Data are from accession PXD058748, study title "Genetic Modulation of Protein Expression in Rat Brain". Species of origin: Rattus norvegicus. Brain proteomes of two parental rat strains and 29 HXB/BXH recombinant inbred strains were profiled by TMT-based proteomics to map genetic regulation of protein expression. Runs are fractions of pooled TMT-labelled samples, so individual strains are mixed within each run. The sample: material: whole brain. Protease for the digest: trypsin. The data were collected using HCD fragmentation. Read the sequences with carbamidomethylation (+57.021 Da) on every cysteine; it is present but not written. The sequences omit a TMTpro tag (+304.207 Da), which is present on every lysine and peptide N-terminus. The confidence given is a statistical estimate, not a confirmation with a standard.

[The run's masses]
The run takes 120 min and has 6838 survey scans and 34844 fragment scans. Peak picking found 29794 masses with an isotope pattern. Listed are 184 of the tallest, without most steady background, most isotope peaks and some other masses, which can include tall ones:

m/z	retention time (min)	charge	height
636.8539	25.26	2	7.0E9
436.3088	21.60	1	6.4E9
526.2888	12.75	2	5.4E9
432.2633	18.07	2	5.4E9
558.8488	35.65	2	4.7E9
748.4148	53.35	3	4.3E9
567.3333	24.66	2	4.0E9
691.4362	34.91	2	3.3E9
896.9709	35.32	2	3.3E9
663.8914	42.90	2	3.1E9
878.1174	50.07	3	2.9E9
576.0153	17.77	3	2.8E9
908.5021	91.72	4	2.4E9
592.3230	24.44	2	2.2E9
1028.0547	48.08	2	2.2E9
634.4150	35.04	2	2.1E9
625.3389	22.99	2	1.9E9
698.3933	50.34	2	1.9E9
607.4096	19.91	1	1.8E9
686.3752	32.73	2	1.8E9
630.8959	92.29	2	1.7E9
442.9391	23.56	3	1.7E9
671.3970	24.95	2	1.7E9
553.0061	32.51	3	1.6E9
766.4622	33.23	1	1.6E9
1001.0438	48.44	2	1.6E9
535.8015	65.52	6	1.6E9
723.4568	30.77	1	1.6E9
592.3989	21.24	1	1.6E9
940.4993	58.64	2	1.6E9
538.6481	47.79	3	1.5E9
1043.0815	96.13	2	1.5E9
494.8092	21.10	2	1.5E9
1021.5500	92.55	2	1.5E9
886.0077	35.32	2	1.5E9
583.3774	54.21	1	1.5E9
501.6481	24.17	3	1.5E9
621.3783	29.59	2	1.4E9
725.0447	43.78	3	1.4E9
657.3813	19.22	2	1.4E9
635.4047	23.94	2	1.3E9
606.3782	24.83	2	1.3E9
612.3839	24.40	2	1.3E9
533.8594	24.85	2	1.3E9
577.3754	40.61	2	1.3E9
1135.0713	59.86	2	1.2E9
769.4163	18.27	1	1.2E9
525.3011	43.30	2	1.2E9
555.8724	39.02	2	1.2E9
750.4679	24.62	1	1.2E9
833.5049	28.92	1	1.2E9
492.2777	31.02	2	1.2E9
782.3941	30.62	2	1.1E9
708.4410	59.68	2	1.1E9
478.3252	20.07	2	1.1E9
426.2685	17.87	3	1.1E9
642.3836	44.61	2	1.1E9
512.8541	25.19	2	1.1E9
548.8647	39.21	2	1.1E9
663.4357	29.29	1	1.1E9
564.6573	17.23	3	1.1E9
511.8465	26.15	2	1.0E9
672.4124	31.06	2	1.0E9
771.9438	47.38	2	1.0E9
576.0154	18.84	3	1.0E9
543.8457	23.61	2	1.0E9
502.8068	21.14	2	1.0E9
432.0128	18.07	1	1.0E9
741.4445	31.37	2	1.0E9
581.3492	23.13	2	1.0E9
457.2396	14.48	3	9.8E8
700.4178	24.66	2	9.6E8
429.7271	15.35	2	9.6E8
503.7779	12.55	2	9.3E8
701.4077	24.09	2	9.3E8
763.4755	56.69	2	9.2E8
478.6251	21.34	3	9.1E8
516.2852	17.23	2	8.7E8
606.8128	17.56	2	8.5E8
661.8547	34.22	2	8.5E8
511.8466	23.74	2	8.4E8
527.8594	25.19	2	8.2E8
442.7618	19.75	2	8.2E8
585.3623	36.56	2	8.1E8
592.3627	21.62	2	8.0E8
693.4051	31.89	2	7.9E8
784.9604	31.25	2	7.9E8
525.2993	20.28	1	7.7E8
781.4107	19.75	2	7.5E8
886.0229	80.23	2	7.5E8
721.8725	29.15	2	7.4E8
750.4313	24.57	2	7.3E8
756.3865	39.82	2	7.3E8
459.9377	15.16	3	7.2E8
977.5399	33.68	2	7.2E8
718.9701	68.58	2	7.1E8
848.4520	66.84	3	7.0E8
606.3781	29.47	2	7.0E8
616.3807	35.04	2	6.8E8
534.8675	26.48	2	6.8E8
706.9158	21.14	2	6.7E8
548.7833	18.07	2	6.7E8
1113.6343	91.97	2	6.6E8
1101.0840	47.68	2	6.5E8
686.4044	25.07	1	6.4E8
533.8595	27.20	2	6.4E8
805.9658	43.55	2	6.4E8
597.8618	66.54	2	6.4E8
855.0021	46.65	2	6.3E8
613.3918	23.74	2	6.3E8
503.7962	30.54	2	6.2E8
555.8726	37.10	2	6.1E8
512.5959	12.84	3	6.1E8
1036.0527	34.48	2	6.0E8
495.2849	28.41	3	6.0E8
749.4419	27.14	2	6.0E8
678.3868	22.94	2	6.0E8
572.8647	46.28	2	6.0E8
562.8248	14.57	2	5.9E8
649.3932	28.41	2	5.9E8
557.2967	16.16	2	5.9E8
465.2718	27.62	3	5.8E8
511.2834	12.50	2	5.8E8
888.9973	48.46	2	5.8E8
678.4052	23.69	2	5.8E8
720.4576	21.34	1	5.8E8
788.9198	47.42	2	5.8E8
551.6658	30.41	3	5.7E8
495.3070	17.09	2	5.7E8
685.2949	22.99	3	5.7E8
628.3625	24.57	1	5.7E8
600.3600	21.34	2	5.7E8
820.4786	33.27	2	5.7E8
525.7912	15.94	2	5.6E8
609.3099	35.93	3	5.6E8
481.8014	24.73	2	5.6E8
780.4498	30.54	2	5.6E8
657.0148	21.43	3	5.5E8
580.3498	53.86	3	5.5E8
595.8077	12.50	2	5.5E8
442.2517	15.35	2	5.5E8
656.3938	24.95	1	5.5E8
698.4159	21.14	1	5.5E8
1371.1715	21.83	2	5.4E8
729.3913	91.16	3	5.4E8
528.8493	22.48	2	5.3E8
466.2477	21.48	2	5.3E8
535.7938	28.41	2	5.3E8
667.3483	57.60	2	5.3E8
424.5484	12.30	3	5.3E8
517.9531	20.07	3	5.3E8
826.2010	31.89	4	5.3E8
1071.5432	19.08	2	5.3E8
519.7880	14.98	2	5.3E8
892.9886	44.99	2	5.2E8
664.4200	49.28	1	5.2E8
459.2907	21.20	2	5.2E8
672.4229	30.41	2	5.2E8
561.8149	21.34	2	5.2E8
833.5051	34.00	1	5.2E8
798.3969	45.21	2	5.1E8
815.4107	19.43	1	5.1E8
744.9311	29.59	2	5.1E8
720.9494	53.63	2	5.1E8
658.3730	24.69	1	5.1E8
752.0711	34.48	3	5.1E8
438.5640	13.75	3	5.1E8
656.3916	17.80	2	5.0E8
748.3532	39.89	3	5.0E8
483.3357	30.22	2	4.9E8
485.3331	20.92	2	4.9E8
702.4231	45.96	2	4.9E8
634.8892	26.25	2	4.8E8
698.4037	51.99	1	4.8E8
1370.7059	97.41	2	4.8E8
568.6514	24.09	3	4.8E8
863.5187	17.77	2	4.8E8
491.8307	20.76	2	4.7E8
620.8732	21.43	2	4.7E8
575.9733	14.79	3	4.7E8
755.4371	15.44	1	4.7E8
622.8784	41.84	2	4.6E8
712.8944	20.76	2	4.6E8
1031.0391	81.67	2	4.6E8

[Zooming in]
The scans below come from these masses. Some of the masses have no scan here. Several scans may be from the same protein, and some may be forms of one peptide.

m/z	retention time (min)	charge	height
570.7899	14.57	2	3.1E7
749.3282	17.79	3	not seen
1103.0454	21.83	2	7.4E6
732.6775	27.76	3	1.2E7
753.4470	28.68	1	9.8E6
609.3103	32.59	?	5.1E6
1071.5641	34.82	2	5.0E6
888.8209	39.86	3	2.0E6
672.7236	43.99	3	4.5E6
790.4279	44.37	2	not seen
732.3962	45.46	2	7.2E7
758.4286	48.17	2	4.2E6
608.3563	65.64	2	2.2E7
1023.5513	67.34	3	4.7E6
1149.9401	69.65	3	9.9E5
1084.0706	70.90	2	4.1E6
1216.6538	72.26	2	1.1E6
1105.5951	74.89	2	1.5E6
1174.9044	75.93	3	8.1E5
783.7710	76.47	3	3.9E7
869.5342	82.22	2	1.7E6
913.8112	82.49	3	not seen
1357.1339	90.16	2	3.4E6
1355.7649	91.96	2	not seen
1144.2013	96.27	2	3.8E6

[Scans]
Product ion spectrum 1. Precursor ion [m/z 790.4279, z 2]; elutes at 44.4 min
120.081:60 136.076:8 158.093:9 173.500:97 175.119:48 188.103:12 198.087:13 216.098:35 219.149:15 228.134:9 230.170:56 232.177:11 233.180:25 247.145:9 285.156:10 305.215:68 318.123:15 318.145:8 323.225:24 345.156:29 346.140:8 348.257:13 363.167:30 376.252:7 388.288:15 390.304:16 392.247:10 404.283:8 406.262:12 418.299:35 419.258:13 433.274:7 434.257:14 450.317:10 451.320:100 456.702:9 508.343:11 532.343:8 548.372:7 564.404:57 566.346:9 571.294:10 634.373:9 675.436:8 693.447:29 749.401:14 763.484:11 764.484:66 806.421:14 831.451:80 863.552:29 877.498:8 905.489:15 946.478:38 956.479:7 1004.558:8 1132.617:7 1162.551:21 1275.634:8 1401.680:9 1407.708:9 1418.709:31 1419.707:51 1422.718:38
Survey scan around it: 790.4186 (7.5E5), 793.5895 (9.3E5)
Possible peptides:
1. ITDDGVVQICR | 95%
From: Similar to F-box and leucine-rich repeat protein 2 (Predicted), isoform CRA_a (Fbxl2, A6I3N0)
Fragment assignments: y1 = 175.119, y7 = 831.451, y8 = 946.478, y10 = 1162.551, b1 = 418.299, b3 = 634.373, b4 = 749.401, b5 = 806.421, b6 = 905.489, b7 = 1004.558, b8 = 1132.617, y1-NH3 = 158.093, y2-NH3 = 318.123, a1 = 390.304, a6 = 877.498, whole tag = 305.215

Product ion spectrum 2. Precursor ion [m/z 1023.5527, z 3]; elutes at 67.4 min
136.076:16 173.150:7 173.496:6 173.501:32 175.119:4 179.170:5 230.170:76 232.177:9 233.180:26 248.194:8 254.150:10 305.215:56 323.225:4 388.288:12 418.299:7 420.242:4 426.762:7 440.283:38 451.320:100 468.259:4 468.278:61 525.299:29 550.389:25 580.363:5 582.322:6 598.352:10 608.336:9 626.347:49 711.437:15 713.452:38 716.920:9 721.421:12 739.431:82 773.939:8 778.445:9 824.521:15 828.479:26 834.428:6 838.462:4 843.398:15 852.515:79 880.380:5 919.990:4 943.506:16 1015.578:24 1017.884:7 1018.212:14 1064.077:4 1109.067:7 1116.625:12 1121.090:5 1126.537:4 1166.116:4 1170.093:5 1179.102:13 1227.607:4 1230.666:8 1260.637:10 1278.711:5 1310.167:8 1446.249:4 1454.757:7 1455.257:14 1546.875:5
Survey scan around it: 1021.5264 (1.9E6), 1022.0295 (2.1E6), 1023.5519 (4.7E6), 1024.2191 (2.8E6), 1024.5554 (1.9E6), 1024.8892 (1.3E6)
Possible peptides:
1. YGTLIYTNYENGKDDYVK | 99%
From: Glutathione S-transferase P (Gstp1, P04906)
Fragment assignments: y1 = 451.320, y2 = 550.389, y3 = 713.452, y4 = 828.479, y5 = 943.506, y7^2 = 716.920, y8 = 1546.875, y8^2 = 773.939, y9^2 = 838.462, y10^2 = 919.990, y13^2 = 1109.067, b1 = 468.278, b2 = 525.299, b3 = 626.347, b4 = 739.431, b5 = 852.515, b6 = 1015.578, b7 = 1116.625, b8 = 1230.666, b14^2 = 1121.090, b3-H2O = 608.336, b4-H2O = 721.421, b15-NH3^2 = 1170.093, a1 = 440.283, a3 = 598.352, a4 = 711.437, a5 = 824.521, parent-NH3^3 = 1017.884, Y immonium = 136.076, whole tag = 305.215, parent-NH3^3+i = 1018.212

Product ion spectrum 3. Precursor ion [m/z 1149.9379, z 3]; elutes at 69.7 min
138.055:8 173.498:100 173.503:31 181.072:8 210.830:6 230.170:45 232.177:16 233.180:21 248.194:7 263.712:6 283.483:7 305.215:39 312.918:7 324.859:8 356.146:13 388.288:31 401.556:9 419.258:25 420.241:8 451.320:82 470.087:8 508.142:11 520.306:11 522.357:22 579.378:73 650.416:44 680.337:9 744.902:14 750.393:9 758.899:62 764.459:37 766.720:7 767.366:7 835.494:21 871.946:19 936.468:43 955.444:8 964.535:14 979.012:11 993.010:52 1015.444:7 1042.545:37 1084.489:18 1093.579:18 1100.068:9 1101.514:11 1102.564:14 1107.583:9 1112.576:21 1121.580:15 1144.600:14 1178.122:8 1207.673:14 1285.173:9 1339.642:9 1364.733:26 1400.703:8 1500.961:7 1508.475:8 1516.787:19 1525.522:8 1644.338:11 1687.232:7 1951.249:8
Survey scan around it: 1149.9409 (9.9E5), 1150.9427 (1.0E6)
Possible peptides:
1. NTCSSTEKPEELVGTLEEANAGAK | 99%
From: RCSD domain containing 1 (Rcsd1, A0A8I5YCC4)
Fragment assignments: y1 = 451.320, y2 = 522.357, y3 = 579.378, y4 = 650.416, y5 = 764.459, y6 = 835.494, y7 = 964.535, y8 = 1093.579, y11 = 1364.733, b1 = 419.258, b2 = 520.306, b3 = 680.337, b4 = 767.366, b6 = 955.444, b7 = 1084.489, b8 = 1516.787, b8^2 = 758.899, b10^2 = 871.946, b11^2 = 936.468, b12^2 = 993.010, b13^2 = 1042.545, b15^2 = 1121.580, b16^2 = 1178.122, b8-NH3^2 = 750.393, b15-H2O^2 = 1112.576, internal PEE = 356.146, whole tag = 305.215

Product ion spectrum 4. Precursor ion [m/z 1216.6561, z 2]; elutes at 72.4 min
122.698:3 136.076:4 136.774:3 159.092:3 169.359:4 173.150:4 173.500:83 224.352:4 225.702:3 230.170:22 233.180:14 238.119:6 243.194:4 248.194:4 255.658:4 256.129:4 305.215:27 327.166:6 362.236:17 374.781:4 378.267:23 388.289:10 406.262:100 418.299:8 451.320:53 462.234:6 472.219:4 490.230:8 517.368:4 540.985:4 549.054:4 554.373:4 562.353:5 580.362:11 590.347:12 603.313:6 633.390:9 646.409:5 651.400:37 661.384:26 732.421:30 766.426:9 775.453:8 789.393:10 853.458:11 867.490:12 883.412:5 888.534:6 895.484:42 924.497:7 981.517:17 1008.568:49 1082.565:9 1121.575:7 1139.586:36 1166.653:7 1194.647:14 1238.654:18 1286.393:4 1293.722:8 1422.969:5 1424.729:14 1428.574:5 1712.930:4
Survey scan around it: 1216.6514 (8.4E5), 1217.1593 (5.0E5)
Possible peptides:
1. TPSAAYLWVGTGASDAEK | 99%
From: Gelsolin (Gsn, Q68FP1)
Fragment assignments: y1 = 451.320, y2 = 580.362, y3 = 651.400, y4 = 766.426, y5 = 853.458, y6 = 924.497, y7 = 981.517, y8 = 1082.565, y9 = 1139.586, y10 = 1238.654, y11 = 1424.729, b1 = 406.262, b3 = 590.347, b4 = 661.384, b5 = 732.421, b6 = 895.484, b7 = 1008.568, b8 = 1194.647, b9 = 1293.722, y3-H2O = 633.390, y9-H2O = 1121.575, a1 = 378.267, a3 = 562.353, a6 = 867.490, a8 = 1166.653, internal PSA-H2O = 238.119, internal PSA = 256.129, internal PSAA = 327.166, internal PSAAY = 490.230, internal PSAAYL = 603.313, Y immonium = 136.076, W immonium = 159.092, whole tag = 305.215

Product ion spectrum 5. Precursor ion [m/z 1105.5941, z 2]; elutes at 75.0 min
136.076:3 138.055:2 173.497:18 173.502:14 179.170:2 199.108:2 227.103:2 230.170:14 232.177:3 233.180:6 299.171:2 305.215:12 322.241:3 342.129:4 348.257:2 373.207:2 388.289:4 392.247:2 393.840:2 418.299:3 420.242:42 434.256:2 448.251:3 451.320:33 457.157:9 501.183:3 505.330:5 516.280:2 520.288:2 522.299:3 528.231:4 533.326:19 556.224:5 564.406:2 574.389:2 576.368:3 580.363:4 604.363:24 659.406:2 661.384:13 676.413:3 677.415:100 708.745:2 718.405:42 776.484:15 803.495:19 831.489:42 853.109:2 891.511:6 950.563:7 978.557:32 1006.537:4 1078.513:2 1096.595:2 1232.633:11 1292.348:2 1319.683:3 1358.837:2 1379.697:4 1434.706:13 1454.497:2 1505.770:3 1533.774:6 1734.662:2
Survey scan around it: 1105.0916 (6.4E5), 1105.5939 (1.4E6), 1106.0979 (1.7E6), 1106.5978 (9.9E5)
Possible peptides:
1. DLAGGIFPEDDVPEK | 99%
From: Ribosomal RNA processing 1 (Rrp1, Q5M9F3)
Fragment assignments: y1 = 451.320, y2 = 580.363, y3 = 677.415, y4 = 776.484, y5 = 891.511, y6 = 1006.537, y8 = 1232.633, y9 = 1379.697, b1 = 420.242, b2 = 533.326, b3 = 604.363, b4 = 661.384, b5 = 718.405, b6 = 831.489, b7 = 978.557, b10 = 1319.683, b11 = 1434.706, b12 = 1533.774, y3-H2O = 659.406, a1 = 392.247, a2 = 505.330, a3 = 576.368, a6 = 803.495, a7 = 950.563, parent-H2O^2 = 1096.595, internal PE-CO = 199.108, internal PE = 227.103, internal LAGG = 299.171, internal PED = 342.129, internal PEDD = 457.157, internal PEDDV = 556.224, whole tag = 305.215

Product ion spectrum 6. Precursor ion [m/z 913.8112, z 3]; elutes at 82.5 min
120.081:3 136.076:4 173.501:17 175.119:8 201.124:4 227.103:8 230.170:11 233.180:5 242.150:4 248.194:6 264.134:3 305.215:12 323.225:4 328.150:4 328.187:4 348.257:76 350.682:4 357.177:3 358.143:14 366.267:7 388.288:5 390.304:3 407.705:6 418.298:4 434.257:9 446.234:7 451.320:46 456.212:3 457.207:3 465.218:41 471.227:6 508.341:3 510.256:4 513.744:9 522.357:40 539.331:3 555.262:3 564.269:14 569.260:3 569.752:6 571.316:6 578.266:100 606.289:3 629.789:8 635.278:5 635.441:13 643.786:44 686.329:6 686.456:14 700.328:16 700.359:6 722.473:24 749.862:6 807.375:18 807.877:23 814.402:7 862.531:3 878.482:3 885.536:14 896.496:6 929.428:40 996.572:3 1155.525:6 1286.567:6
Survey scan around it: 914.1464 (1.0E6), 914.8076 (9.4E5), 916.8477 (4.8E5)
Possible peptides:
1. EHENDPEMLVDLQYSLAK | 99%
From: Dedicator of cytokinesis 9 (Dock9, F1LSM8)
Fragment assignments: y1 = 451.320, y2 = 522.357, y3 = 635.441, y4 = 722.473, y5 = 885.536, b1 = 434.257, b2 = 571.316, b3 = 700.359, b3^2 = 350.682, b4 = 814.402, b4^2 = 407.705, b5 = 929.428, b5^2 = 465.218, b6^2 = 513.744, b7 = 1155.525, b7^2 = 578.266, b8 = 1286.567, b8^2 = 643.786, b9^2 = 700.328, b10^2 = 749.862, b11^2 = 807.375, y6-NH3 = 996.572, b5-H2O^2 = 456.212, b7-H2O^2 = 569.260, b7-NH3^2 = 569.752, b8-NH3^2 = 635.278, internal SL = 201.124, internal PE = 227.103, internal LQ = 242.150, internal LVD = 328.187, internal DLQ = 357.177, internal PEM = 358.143, internal PEML = 471.227, Y immonium = 136.076, whole tag = 305.215, b11^2+i = 807.877

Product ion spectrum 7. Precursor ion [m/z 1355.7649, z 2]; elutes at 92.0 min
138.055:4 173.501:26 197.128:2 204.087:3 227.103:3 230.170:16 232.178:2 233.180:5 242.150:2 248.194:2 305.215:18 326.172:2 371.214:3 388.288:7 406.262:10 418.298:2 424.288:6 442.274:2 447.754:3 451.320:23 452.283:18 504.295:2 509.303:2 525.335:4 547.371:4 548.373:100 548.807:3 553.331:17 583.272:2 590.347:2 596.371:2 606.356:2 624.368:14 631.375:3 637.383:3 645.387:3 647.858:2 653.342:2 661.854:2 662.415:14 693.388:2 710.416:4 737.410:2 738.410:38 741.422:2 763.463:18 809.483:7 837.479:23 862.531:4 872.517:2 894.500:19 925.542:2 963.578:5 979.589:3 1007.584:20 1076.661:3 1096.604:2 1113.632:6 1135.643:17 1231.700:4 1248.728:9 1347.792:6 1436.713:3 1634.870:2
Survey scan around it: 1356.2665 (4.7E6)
Possible peptides:
1. FTANVGIQIVGDDLTVTNPK | 99%
From: Gamma-enolase (Eno2, P07323)
Fragment assignments: y1 = 451.320, y2 = 548.373, y3 = 662.415, y4 = 763.463, y5 = 862.531, y6 = 963.578, y7 = 1076.661, b1 = 452.283, b2 = 553.331, b3 = 624.368, b4 = 738.410, b5 = 837.479, b6 = 894.500, b7 = 1007.584, b8 = 1135.643, b9 = 1248.728, b10 = 1347.792, b13 = 1634.870, y3-NH3 = 645.387, b3-H2O = 606.356, b9-NH3 = 1231.700, a1 = 424.288, a2 = 525.335, a3 = 596.371, a4 = 710.416, a5 = 809.483, a7 = 979.589, internal IQ = 242.150, whole tag = 305.215

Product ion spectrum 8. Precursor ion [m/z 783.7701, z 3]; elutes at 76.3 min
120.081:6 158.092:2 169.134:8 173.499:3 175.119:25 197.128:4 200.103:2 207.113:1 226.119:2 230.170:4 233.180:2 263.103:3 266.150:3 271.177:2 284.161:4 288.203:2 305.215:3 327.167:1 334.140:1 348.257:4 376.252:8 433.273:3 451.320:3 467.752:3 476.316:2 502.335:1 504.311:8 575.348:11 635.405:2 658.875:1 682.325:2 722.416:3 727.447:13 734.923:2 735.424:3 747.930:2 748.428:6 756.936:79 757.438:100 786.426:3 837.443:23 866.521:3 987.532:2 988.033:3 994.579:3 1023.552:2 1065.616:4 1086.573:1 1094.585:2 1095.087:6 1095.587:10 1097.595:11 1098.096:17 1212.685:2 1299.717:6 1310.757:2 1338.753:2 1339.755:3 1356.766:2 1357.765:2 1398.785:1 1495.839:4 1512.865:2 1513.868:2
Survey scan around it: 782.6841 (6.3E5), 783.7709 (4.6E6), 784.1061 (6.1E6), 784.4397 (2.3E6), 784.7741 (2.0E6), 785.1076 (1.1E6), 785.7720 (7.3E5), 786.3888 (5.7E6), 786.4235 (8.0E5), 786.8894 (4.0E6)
Possible peptides:
1. AGAAFDPVSFAQRPQTLLR | 99%
From: Synaptogyrin 3 (Syngr3, D4ABK1)
Fragment assignments: y1 = 175.119, y2 = 288.203, y4 = 502.335, y6 = 727.447, y11^2 = 658.875, y13 = 1512.865, y13^2 = 756.936, y18^2 = 987.532, b1 = 376.252, b2 = 433.273, b3 = 504.311, b4 = 575.348, b5 = 722.416, b6 = 837.443, y1-NH3 = 158.092, y2-NH3 = 271.177, y7-NH3 = 866.521, y8-NH3 = 994.579, y9-NH3 = 1065.616, y10-NH3 = 1212.685, y11-NH3 = 1299.717, y12-NH3 = 1398.785, y13-NH3 = 1495.839, y13-H2O^2 = 747.930, y13-NH3^2 = 748.428, a1 = 348.257, a3 = 476.316, internal PV-CO = 169.134, internal PV = 197.128, internal AQ = 200.103, internal PQ = 226.119, internal FD = 263.103, internal PVS-H2O = 266.150, internal PVS = 284.161, internal PQT = 327.167, internal AFD = 334.140, F immonium = 120.081, whole tag = 305.215, y13^2+i = 757.438, y18^2+i = 988.033, y13+i = 1513.868

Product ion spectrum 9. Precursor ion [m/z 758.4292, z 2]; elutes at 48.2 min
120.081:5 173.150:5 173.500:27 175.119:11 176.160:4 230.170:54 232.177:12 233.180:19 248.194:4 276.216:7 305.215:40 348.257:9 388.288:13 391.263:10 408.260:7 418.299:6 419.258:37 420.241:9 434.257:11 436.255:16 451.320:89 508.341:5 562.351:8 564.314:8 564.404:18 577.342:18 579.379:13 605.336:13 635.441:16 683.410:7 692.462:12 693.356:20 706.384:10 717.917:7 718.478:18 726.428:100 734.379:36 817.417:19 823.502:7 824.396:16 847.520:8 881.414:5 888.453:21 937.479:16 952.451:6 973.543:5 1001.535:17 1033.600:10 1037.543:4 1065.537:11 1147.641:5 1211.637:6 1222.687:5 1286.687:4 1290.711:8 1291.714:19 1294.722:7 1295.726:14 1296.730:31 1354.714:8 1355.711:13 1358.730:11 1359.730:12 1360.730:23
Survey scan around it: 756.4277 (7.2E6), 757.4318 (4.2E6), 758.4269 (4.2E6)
Possible peptides:
1. MQEMLQK | 99%
From: Septin-5 (Septin5, Q9JJM9)
Fragment assignments: y1 = 451.320, y2 = 579.379, y3 = 692.462, y4 = 823.502, b1 = 436.255, b2 = 564.314, b3 = 693.356, b4 = 824.396, b5 = 937.479, b6 = 1065.537, y2-NH3 = 562.351, a1 = 408.260, a6 = 1037.543, whole tag = 305.215

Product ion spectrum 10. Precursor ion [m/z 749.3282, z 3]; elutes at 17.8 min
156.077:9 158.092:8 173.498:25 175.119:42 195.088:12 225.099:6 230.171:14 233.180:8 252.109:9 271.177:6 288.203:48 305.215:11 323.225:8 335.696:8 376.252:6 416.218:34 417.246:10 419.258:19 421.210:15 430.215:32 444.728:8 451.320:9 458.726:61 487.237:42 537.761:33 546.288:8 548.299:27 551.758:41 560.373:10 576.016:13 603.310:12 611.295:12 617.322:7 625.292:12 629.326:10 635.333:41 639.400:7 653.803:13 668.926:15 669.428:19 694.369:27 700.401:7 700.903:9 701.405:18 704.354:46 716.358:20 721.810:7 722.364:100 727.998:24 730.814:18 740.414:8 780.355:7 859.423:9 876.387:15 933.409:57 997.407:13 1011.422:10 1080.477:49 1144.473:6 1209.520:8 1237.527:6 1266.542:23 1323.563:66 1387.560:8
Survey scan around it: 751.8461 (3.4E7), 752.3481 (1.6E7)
Possible peptides:
1. NESSHGGEFGCSM(ox)EELR | 99%
From: Plasma membrane calcium-transporting ATPase 2 (Atp2b2, P11506)
Fragment assignments: y1 = 175.119, y2 = 288.203, y3 = 417.246, y4 = 546.288, y6 = 780.355, y8 = 997.407, y9 = 1144.473, y12 = 1387.560, b1 = 419.258, b2 = 548.299, b3 = 635.333, b4 = 722.364, b5 = 859.423, b5^2 = 430.215, b6^2 = 458.726, b7^2 = 487.237, b8^2 = 551.758, b9^2 = 625.292, b10^2 = 653.803, y1-NH3 = 158.092, y2-NH3 = 271.177, y5-CH4SO = 629.326, y6-CH4SO = 716.358, y7-CH4SO = 876.387, y8-CH4SO = 933.409, y9-CH4SO = 1080.477, y10-CH4SO = 1209.520, y11-CH4SO = 1266.542, y12-CH4SO = 1323.563, b3-H2O = 617.322, b4-H2O = 704.354, b5-H2O^2 = 421.210, a4 = 694.369, parent-CH4SO^3 = 727.998, internal HG = 195.088, internal SH = 225.099, internal HGG = 252.109, whole tag = 305.215

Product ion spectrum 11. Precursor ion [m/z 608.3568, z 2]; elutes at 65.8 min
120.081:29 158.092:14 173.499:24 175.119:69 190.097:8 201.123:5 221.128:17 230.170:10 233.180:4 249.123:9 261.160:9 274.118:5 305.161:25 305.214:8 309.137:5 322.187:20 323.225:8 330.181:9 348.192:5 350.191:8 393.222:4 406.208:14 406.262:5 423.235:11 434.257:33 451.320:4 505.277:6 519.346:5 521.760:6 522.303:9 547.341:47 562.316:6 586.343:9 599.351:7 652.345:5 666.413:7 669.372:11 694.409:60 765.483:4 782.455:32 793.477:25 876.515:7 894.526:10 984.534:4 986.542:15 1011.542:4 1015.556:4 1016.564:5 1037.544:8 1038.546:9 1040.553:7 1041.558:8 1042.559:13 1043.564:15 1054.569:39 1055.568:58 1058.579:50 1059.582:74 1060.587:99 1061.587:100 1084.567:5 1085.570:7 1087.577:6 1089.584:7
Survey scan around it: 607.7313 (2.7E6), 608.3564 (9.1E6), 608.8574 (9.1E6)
Possible peptides:
1. EIFVTFR | 99%
From: DnaJ homolog subfamily A member 3, mitochondrial (Dnaja3, A6K4R9)
Fragment assignments: y1 = 175.119, y2 = 322.187, y3 = 423.235, y4 = 522.303, y5 = 669.372, y6 = 782.455, b1 = 434.257, b2 = 547.341, b3 = 694.409, b4 = 793.477, b5 = 894.526, y1-NH3 = 158.092, y2-NH3 = 305.161, y3-NH3 = 406.208, y4-NH3 = 505.277, y5-NH3 = 652.345, b5-H2O = 876.515, a1 = 406.262, a2 = 519.346, a3 = 666.413, a4 = 765.483, parent-H2O^2 = 599.351, internal FVT-H2O = 330.181, internal FVT = 348.192, F immonium = 120.081, whole tag = 305.214

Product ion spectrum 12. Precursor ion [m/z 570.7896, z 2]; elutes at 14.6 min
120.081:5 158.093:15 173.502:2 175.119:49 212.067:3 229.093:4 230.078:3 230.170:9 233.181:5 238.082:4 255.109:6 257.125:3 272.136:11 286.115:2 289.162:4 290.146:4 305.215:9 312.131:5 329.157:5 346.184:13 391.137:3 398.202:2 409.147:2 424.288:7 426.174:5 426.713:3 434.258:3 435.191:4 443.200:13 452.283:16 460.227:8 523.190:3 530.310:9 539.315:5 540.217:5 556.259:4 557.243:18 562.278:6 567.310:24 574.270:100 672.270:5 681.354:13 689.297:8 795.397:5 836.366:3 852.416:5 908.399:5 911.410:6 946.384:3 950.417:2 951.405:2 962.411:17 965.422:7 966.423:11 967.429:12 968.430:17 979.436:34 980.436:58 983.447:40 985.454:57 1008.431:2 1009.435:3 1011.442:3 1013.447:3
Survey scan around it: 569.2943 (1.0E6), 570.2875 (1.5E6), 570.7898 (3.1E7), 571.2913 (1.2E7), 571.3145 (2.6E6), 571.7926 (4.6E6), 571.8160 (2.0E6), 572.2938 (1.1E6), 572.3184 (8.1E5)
Possible peptides:
1. FDNNGNR | 99%
From: Protein kinase C beta type (Prkcb, P68403)
Fragment assignments: y1 = 175.119, y2 = 289.162, y3 = 346.184, y4 = 460.227, y5 = 574.270, y6 = 689.297, b1 = 452.283, b2 = 567.310, b3 = 681.354, b4 = 795.397, b5 = 852.416, y1-NH3 = 158.093, y2-NH3 = 272.136, y3-NH3 = 329.157, y4-NH3 = 443.200, y5-NH3 = 557.243, y6-NH3 = 672.270, a1 = 424.288, a2 = 539.315, parent-NH3^2 = 562.278, internal NN = 229.093, internal DN = 230.078, internal NNG = 286.115, F immonium = 120.081, whole tag = 305.215

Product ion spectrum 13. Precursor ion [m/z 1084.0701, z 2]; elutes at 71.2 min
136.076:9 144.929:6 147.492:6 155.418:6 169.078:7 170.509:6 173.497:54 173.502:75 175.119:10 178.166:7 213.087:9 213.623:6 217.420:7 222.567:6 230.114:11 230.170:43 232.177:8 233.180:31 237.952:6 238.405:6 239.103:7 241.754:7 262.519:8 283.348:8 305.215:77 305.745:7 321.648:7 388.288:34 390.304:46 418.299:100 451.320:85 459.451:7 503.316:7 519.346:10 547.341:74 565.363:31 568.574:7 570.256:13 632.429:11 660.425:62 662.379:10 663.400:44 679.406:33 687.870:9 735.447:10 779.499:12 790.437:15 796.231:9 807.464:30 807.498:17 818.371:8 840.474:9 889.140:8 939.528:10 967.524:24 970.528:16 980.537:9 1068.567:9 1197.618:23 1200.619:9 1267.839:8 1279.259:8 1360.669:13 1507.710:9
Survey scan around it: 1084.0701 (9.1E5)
Possible peptides:
1. IELFCTEYQNNK | 99%
From: COMM domain-containing protein 3 (Commd3, Q6P9U3)
Fragment assignments: y1 = 451.320, y2 = 565.363, y3 = 679.406, y4 = 807.464, y5 = 970.528, y7 = 1200.619, y9 = 1507.710, b1 = 418.299, b2 = 547.341, b3 = 660.425, b4 = 807.498, b5 = 967.524, b6 = 1068.567, b7 = 1197.618, b8 = 1360.669, y3-NH3 = 662.379, y4-NH3 = 790.437, a1 = 390.304, a2 = 519.346, a3 = 632.429, a4 = 779.499, a5 = 939.528, Y immonium = 136.076, whole tag = 305.215

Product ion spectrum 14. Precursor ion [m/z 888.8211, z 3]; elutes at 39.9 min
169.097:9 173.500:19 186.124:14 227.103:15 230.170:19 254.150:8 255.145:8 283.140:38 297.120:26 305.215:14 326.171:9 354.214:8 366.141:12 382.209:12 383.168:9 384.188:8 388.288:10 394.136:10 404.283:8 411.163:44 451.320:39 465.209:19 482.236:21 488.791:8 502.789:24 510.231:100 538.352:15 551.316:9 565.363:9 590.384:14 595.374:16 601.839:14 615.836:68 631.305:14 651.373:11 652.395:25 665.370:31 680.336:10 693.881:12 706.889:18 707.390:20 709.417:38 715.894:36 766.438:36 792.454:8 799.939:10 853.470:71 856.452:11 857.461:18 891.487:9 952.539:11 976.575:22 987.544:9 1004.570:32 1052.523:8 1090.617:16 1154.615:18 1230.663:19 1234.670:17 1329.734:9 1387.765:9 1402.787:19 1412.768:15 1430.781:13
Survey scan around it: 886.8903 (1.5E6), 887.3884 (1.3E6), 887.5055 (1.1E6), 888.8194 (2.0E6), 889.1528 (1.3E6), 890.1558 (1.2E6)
Possible peptides:
1. RTEEALPEVTPANVSGGGGSK | 99%
From: Contactin-4 (Cntn4, Q62845)
Fragment assignments: y1 = 451.320, y2 = 538.352, y3 = 595.374, y4 = 652.395, y5 = 709.417, y6 = 766.438, y7 = 853.470, y8 = 952.539, y11 = 1234.670, b5 = 891.487, b6 = 1004.570, b6^2 = 502.789, b7^2 = 551.316, b8 = 1230.663, b8^2 = 615.836, b9 = 1329.734, b9^2 = 665.370, b10 = 1430.781, b10^2 = 715.894, b12^2 = 799.939, b10-H2O = 1412.768, b10-H2O^2 = 706.889, a6 = 976.575, a10 = 1402.787, internal PA = 169.097, internal PE = 227.103, internal PAN = 283.140, internal PEV = 326.171, internal PANV = 382.209, internal TPAN = 384.188, whole tag = 305.215, b10-H2O^2+i = 707.390

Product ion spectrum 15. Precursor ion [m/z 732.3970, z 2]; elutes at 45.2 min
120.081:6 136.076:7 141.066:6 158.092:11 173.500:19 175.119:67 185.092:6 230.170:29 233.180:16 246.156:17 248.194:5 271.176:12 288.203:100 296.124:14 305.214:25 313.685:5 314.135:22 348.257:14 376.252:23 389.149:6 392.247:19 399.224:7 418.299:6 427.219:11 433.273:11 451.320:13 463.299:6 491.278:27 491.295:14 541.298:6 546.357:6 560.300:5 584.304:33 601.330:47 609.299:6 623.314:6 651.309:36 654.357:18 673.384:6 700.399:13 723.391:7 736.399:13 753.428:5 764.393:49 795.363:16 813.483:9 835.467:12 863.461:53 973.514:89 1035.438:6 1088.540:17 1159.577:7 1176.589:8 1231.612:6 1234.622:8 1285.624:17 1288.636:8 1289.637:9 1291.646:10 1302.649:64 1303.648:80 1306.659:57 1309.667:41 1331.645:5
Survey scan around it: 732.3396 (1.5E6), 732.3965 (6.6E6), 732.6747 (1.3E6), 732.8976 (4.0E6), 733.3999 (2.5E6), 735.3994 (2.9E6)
Possible peptides:
1. ADCLVPSEIR | 99%
From: Septin-5 (Septin5, Q9JJM9)
Fragment assignments: y1 = 175.119, y2 = 288.203, y5 = 601.330, y6 = 700.399, y7 = 813.483, y8 = 973.514, y9 = 1088.540, b1 = 376.252, b2 = 491.278, b3 = 651.309, b4 = 764.393, b5 = 863.461, b8 = 1176.589, y1-NH3 = 158.092, y2-NH3 = 271.176, y5-NH3 = 584.304, a1 = 348.257, a3 = 623.314, a4 = 736.399, a5 = 835.467, parent-H2O^2 = 723.391, internal PS = 185.092, internal PSE-H2O = 296.124, internal PSE = 314.135, internal DCL = 389.149, internal PSEI = 427.219, whole tag = 305.214

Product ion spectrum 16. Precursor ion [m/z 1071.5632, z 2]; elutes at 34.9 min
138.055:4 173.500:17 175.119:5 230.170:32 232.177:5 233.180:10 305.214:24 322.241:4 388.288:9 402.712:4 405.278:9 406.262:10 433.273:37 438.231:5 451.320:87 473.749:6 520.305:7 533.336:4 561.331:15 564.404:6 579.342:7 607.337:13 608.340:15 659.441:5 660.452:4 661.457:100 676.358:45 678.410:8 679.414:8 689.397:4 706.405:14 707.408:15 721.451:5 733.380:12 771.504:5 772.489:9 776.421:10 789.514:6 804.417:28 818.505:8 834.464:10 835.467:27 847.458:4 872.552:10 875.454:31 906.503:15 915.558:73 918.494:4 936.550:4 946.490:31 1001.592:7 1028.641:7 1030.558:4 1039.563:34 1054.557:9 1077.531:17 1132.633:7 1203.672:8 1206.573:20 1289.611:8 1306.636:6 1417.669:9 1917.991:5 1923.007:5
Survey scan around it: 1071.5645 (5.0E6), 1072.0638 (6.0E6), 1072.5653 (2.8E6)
Possible peptides:
1. QQDGAAAMEM(ox)QPLK | 99%
From: Plasma membrane calcium-transporting ATPase 2 (Atp2b2, P11506)
Fragment assignments: y1 = 451.320, y2 = 564.404, y3 = 661.457, y4 = 789.514, y5 = 936.550, b1 = 433.273, b2 = 561.331, b3 = 676.358, b4 = 733.380, b5 = 804.417, b6 = 875.454, b7 = 946.490, b8 = 1077.531, b9 = 1206.573, y4-H2O = 771.504, y4-NH3 = 772.489, y5-CH4SO = 872.552, y6-CH4SO = 1001.592, y7-CH4SO = 1132.633, y8-CH4SO = 1203.672, b10-CH4SO = 1289.611, b11-CH4SO = 1417.669, a1 = 405.278, a2 = 533.336, a5 = 776.421, a6 = 847.458, a7 = 918.494, parent-CH4SO^2 = 1039.563, whole tag = 305.214

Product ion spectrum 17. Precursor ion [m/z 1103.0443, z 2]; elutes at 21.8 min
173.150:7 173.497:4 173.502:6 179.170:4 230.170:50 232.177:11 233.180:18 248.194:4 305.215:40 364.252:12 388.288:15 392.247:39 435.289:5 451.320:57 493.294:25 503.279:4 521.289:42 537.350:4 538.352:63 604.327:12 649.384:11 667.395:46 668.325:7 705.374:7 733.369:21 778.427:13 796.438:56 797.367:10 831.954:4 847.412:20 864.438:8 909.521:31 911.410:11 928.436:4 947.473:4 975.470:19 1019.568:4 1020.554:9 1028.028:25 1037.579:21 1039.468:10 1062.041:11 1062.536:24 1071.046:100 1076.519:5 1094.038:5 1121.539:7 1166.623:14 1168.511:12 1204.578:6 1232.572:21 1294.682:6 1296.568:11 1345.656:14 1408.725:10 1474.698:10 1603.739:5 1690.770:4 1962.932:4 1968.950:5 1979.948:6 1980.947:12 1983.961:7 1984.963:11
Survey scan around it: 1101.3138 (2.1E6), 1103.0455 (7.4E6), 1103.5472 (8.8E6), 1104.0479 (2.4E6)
Possible peptides:
1. SEM(ox)ENQEQIEESK | 99%
From: Protein disulfide-isomerase TMX3 (Tmx3, M0R402)
Fragment assignments: y1 = 451.320, y2 = 538.352, y3 = 667.395, y4 = 796.438, y5 = 909.521, y6 = 1037.579, y7 = 1166.623, y8 = 1294.682, y9 = 1408.725, b1 = 392.247, b2 = 521.289, b3 = 668.325, b4 = 797.367, b5 = 911.410, b6 = 1039.468, b7 = 1168.511, b8 = 1296.568, y3-H2O = 649.384, y4-H2O = 778.427, y6-H2O = 1019.568, y6-NH3 = 1020.554, b2-H2O = 503.279, b3-CH4SO = 604.327, b4-CH4SO = 733.369, b5-CH4SO = 847.412, b6-CH4SO = 975.470, b8-CH4SO = 1232.572, b9-CH4SO = 1345.656, b10-CH4SO = 1474.698, b11-CH4SO = 1603.739, b12-CH4SO = 1690.770, a1 = 364.252, a2 = 493.294, parent-CH4SO^2 = 1071.046, parent-H2O^2 = 1094.038, whole tag = 305.215

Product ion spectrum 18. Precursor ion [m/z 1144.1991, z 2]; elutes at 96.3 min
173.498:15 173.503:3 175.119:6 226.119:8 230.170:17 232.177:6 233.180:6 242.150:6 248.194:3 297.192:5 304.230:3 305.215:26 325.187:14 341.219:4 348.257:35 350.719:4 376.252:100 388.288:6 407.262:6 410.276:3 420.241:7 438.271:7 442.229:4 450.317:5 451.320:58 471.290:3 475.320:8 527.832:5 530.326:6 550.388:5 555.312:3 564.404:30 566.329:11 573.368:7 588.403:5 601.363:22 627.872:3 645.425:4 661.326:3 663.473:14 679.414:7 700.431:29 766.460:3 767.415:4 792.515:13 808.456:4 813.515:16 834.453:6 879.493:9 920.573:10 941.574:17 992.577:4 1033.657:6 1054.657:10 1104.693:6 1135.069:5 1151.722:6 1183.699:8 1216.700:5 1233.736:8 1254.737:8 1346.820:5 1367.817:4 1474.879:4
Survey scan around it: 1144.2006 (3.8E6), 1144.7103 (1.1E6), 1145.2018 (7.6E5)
Possible peptides:
1. APGAVLQIEALQEVLK | 99%
From: Cocaine- and amphetamine-regulated transcript protein (Cartpt, P49192)
Fragment assignments: y1 = 451.320, y2 = 564.404, y3 = 663.473, y4 = 792.515, y5 = 920.573, y6 = 1033.657, y7 = 1104.693, y8 = 1233.736, y9 = 1346.820, y10 = 1474.879, b1 = 376.252, b3 = 530.326, b4 = 601.363, b5 = 700.431, b6 = 813.515, b7 = 941.574, b8 = 1054.657, b9 = 1183.699, b10 = 1254.737, b11 = 1367.817, y8-NH3 = 1216.700, a1 = 348.257, a4 = 573.368, internal PGA = 226.119, internal LQ = 242.150, internal PGAV = 325.187, internal VLQ = 341.219, internal PGAVL = 438.271, internal QIEA = 442.229, internal PGAVLQ = 566.329, whole tag = 305.215

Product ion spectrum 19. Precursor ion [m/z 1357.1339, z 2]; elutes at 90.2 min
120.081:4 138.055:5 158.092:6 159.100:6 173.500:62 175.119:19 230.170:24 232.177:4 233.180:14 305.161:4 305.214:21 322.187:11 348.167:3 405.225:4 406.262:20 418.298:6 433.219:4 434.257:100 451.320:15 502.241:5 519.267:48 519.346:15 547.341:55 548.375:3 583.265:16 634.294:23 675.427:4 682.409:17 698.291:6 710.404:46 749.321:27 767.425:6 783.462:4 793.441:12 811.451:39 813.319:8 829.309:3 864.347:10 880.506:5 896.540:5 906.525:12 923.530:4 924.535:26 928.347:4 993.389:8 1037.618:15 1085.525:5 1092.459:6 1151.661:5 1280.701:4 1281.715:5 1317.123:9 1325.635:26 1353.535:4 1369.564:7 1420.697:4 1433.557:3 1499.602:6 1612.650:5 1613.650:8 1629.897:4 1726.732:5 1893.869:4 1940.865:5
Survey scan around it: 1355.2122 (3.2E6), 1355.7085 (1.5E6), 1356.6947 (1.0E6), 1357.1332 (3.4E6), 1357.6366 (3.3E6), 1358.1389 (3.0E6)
Possible peptides:
1. ELYTLLNENYVEDDDNM(ox)FR | 99%
From: Glycylpeptide N-tetradecanoyltransferase 1 (Nmt1, Q8K1Q0)
Fragment assignments: y1 = 175.119, y2 = 322.187, y4 = 583.265, y5 = 698.291, y6 = 813.319, y7 = 928.347, y11 = 1433.557, b1 = 434.257, b2 = 547.341, b3 = 710.404, b4 = 811.451, b5 = 924.535, b6 = 1037.618, b7 = 1151.661, b8 = 1280.701, y1-NH3 = 158.092, y2-NH3 = 305.161, y3-CH4SO = 405.225, y4-CH4SO = 519.267, y5-CH4SO = 634.294, y6-CH4SO = 749.321, y7-CH4SO = 864.347, y8-CH4SO = 993.389, y9-CH4SO = 1092.459, y11-CH4SO = 1369.564, y13-CH4SO = 1612.650, b4-H2O = 793.441, b5-H2O = 906.525, a1 = 406.262, a2 = 519.346, a3 = 682.409, a4 = 783.462, a5 = 896.540, F immonium = 120.081, whole tag = 305.214, b8+i = 1281.715, y13-CH4SO+i = 1613.650

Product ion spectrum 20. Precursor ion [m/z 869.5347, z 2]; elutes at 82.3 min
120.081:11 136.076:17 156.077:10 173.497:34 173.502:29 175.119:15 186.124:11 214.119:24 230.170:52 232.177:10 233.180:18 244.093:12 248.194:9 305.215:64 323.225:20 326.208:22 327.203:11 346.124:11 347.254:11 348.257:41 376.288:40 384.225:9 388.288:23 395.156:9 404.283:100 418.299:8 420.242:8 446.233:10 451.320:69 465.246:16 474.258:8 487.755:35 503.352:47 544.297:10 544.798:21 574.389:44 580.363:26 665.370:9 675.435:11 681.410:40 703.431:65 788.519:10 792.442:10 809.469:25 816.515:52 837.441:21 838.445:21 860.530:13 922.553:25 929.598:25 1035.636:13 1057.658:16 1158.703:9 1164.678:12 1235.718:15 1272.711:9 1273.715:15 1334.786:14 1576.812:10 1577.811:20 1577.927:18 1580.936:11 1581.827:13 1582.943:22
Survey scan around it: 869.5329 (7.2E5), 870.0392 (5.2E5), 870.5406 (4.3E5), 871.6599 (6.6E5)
Possible peptides:
1. VVAELLQTEK | 99%
From: Dynamin-binding protein (Dnmbp, M0R4F8)
Fragment assignments: y1 = 451.320, y2 = 580.363, y3 = 681.410, y4 = 809.469, y5 = 922.553, y6 = 1035.636, y7 = 1164.678, y8 = 1235.718, y9 = 1334.786, b1 = 404.283, b2 = 503.352, b3 = 574.389, b4 = 703.431, b5 = 816.515, b6 = 929.598, b7 = 1057.658, b8 = 1158.703, y4-NH3 = 792.442, a1 = 376.288, a4 = 675.435, a5 = 788.519, parent-H2O^2 = 860.530, whole tag = 305.215

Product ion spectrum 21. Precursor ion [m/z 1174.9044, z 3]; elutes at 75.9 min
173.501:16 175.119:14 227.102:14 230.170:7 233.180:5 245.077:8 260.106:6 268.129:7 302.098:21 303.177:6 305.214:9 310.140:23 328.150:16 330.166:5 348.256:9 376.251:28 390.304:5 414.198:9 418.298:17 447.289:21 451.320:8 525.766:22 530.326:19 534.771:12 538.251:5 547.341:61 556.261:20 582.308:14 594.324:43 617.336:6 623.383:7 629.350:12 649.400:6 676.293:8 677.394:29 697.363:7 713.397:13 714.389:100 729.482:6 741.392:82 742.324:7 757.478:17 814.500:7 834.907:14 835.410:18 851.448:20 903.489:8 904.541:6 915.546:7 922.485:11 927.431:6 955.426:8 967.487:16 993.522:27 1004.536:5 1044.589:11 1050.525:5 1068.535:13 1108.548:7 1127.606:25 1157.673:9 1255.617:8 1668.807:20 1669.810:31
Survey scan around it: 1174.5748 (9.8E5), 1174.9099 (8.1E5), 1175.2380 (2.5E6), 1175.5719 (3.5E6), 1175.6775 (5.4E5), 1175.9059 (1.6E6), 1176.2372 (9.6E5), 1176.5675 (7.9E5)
Possible peptides:
1. AAM(ox)FPETLDEGMQIPSTQFDAAHPTNVQR | 99%
From: Catenin beta-1 (Ctnnb1, Q9WU82)
Fragment assignments: y1 = 175.119, y2 = 303.177, y5 = 617.336, y6 = 714.389, y7 = 851.448, y8 = 922.485, y9 = 993.522, y10 = 1108.548, y11 = 1255.617, y15 = 1668.807, y15^2 = 834.907, b1 = 376.251, b2 = 447.289, b3 = 594.324, b4 = 741.392, b6 = 967.487, b7 = 1068.535, y6-NH3 = 697.363, b3-CH4SO = 530.326, b4-CH4SO = 677.394, b6-CH4SO = 903.489, b7-CH4SO = 1004.536, b7-H2O = 1050.525, a1 = 348.256, a4 = 713.397, internal PE = 227.102, internal DE = 245.077, internal MQ = 260.106, internal DEG = 302.098, internal PET-H2O = 310.140, internal PET = 328.150, internal TLD = 330.166, internal PSTQ = 414.198, internal PETLD = 556.261, internal PSTQFD = 676.293, whole tag = 305.214, y15^2+i = 835.410, y15+i = 1669.810

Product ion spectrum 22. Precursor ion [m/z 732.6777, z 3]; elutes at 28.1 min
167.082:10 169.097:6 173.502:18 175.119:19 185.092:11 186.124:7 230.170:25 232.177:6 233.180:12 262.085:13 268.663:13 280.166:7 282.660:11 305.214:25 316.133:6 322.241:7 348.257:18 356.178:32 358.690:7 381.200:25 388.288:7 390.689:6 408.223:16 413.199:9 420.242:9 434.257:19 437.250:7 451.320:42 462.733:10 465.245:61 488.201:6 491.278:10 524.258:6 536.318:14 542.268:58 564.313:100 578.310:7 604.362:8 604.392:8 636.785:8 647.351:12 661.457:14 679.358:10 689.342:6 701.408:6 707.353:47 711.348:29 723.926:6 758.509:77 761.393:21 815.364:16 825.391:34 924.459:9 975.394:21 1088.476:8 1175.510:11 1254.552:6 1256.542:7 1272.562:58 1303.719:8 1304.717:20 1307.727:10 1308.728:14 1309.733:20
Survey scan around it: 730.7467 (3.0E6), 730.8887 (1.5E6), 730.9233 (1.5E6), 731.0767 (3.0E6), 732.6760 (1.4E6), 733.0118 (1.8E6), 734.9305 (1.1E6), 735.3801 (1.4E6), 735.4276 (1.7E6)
Possible peptides:
1. CVM(ox)NVPSLCGTDHTER | 99%
From: Protein kinase C beta type (Prkcb, P68403)
Fragment assignments: y1 = 175.119, y4 = 542.268, y7 = 815.364, y8 = 975.394, y8^2 = 488.201, y9 = 1088.476, y10 = 1175.510, y11 = 1272.562, y11^2 = 636.785, b1 = 465.245, b2 = 564.313, b3 = 711.348, b4 = 825.391, b5 = 924.459, y4-H2O = 524.258, y11-H2O = 1254.552, b3-CH4SO = 647.351, b4-CH4SO = 761.393, a1 = 437.250, a2 = 536.318, internal PS-H2O = 167.082, internal PS = 185.092, internal M(ox)N = 262.085, whole tag = 305.214
Looks chimeric with: EGSEPPLK, charge 2, m/z 732.93; its peaks: y1 = 451.320, b2 = 491.278, b3 = 578.310, y3 = 661.457, b4 = 707.353, y4 = 758.509

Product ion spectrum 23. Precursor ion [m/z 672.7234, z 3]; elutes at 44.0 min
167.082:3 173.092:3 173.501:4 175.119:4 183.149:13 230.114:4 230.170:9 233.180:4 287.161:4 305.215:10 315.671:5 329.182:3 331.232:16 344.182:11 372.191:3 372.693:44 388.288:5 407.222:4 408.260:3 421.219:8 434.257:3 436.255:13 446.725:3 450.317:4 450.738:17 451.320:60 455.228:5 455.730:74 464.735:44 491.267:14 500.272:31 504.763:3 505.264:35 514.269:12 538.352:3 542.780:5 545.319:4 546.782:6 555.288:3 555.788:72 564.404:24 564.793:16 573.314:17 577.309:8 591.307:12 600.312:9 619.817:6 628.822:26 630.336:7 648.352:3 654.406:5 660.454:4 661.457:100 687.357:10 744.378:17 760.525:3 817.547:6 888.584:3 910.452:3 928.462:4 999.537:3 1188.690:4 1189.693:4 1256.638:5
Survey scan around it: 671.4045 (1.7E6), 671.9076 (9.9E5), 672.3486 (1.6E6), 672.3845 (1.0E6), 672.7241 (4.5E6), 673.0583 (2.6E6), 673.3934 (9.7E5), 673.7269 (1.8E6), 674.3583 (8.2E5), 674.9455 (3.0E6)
Possible peptides:
1. MHGGGPSVTAGVPLK | 99%
From: Monofunctional C1-tetrahydrofolate synthase, mitochondrial (Mthfd1l, B2GUZ3)
Fragment assignments: y1 = 451.320, y2 = 564.404, y3 = 661.457, y3^2 = 331.232, y4 = 760.525, y5 = 817.547, y6 = 888.584, b1 = 436.255, b2 = 573.314, b2^2 = 287.161, b3 = 630.336, b3^2 = 315.671, b4 = 687.357, b4^2 = 344.182, b5 = 744.378, b5^2 = 372.693, b6^2 = 421.219, b7 = 928.462, b7^2 = 464.735, b8^2 = 514.269, b9^2 = 564.793, b10^2 = 600.312, b11 = 1256.638, b11^2 = 628.822, b7-H2O = 910.452, b7-H2O^2 = 455.730, b8-H2O^2 = 505.264, b9-H2O^2 = 555.788, b10-H2O^2 = 591.307, b11-H2O^2 = 619.817, a1 = 408.260, a2 = 545.319, internal TA = 173.092, internal TAG = 230.114, internal VTAG = 329.182, whole tag = 305.215

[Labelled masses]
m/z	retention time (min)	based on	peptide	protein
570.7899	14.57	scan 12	FDNNGNR	Prkcb
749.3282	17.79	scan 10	NESSHGGEFGCSM(ox)EELR	Atp2b2
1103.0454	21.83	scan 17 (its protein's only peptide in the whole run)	SEM(ox)ENQEQIEESK	Tmx3 (rests on one peptide)
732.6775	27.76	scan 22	CVM(ox)NVPSLCGTDHTER	Prkcb
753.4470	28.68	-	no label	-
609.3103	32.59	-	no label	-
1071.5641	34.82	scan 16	QQDGAAAMEM(ox)QPLK	Atp2b2
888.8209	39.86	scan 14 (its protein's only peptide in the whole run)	RTEEALPEVTPANVSGGGGSK	Cntn4 (rests on one peptide)
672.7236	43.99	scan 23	MHGGGPSVTAGVPLK	Mthfd1l
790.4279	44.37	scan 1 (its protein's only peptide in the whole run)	ITDDGVVQICR	Fbxl2 (rests on one peptide)
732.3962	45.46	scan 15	ADCLVPSEIR	Septin5
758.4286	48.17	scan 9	MQEMLQK	Septin5
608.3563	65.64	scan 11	EIFVTFR	Dnaja3
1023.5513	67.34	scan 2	YGTLIYTNYENGKDDYVK	Gstp1
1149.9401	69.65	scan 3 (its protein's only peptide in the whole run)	NTCSSTEKPEELVGTLEEANAGAK	Rcsd1 (rests on one peptide)
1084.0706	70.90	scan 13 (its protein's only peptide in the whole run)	IELFCTEYQNNK	Commd3 (rests on one peptide)
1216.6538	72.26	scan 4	TPSAAYLWVGTGASDAEK	Gsn
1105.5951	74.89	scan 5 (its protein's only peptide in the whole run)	DLAGGIFPEDDVPEK	Rrp1 (rests on one peptide)
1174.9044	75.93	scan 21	AAM(ox)FPETLDEGMQIPSTQFDAAHPTNVQR	Ctnnb1
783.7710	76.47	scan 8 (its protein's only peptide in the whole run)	AGAAFDPVSFAQRPQTLLR	Syngr3 (rests on one peptide)
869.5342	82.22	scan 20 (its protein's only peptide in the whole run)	VVAELLQTEK	Dnmbp (rests on one peptide)
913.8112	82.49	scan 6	EHENDPEMLVDLQYSLAK	Dock9
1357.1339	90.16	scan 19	ELYTLLNENYVEDDDNM(ox)FR	Nmt1
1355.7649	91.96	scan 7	FTANVGIQIVGDDLTVTNPK	Eno2
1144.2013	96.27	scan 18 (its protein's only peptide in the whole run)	APGAVLQIEALQEVLK	Cartpt (rests on one peptide)

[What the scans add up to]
- Scans 9 and 15: 2 peptides of Septin-5 (Septin5, Q9JJM9). These scans cover residues 191-200 and 355-361 of its 369 residues.
- Scans 10 and 16: 2 peptides of Plasma membrane calcium-transporting ATPase 2 (Atp2b2, P11506). These scans cover residues 16-32 and 350-363 of its 1243 residues.
- Scans 12 and 22: 2 peptides of Protein kinase C beta type (Prkcb, P68403). These scans cover residues 143-158 and 328-334 of its 671 residues.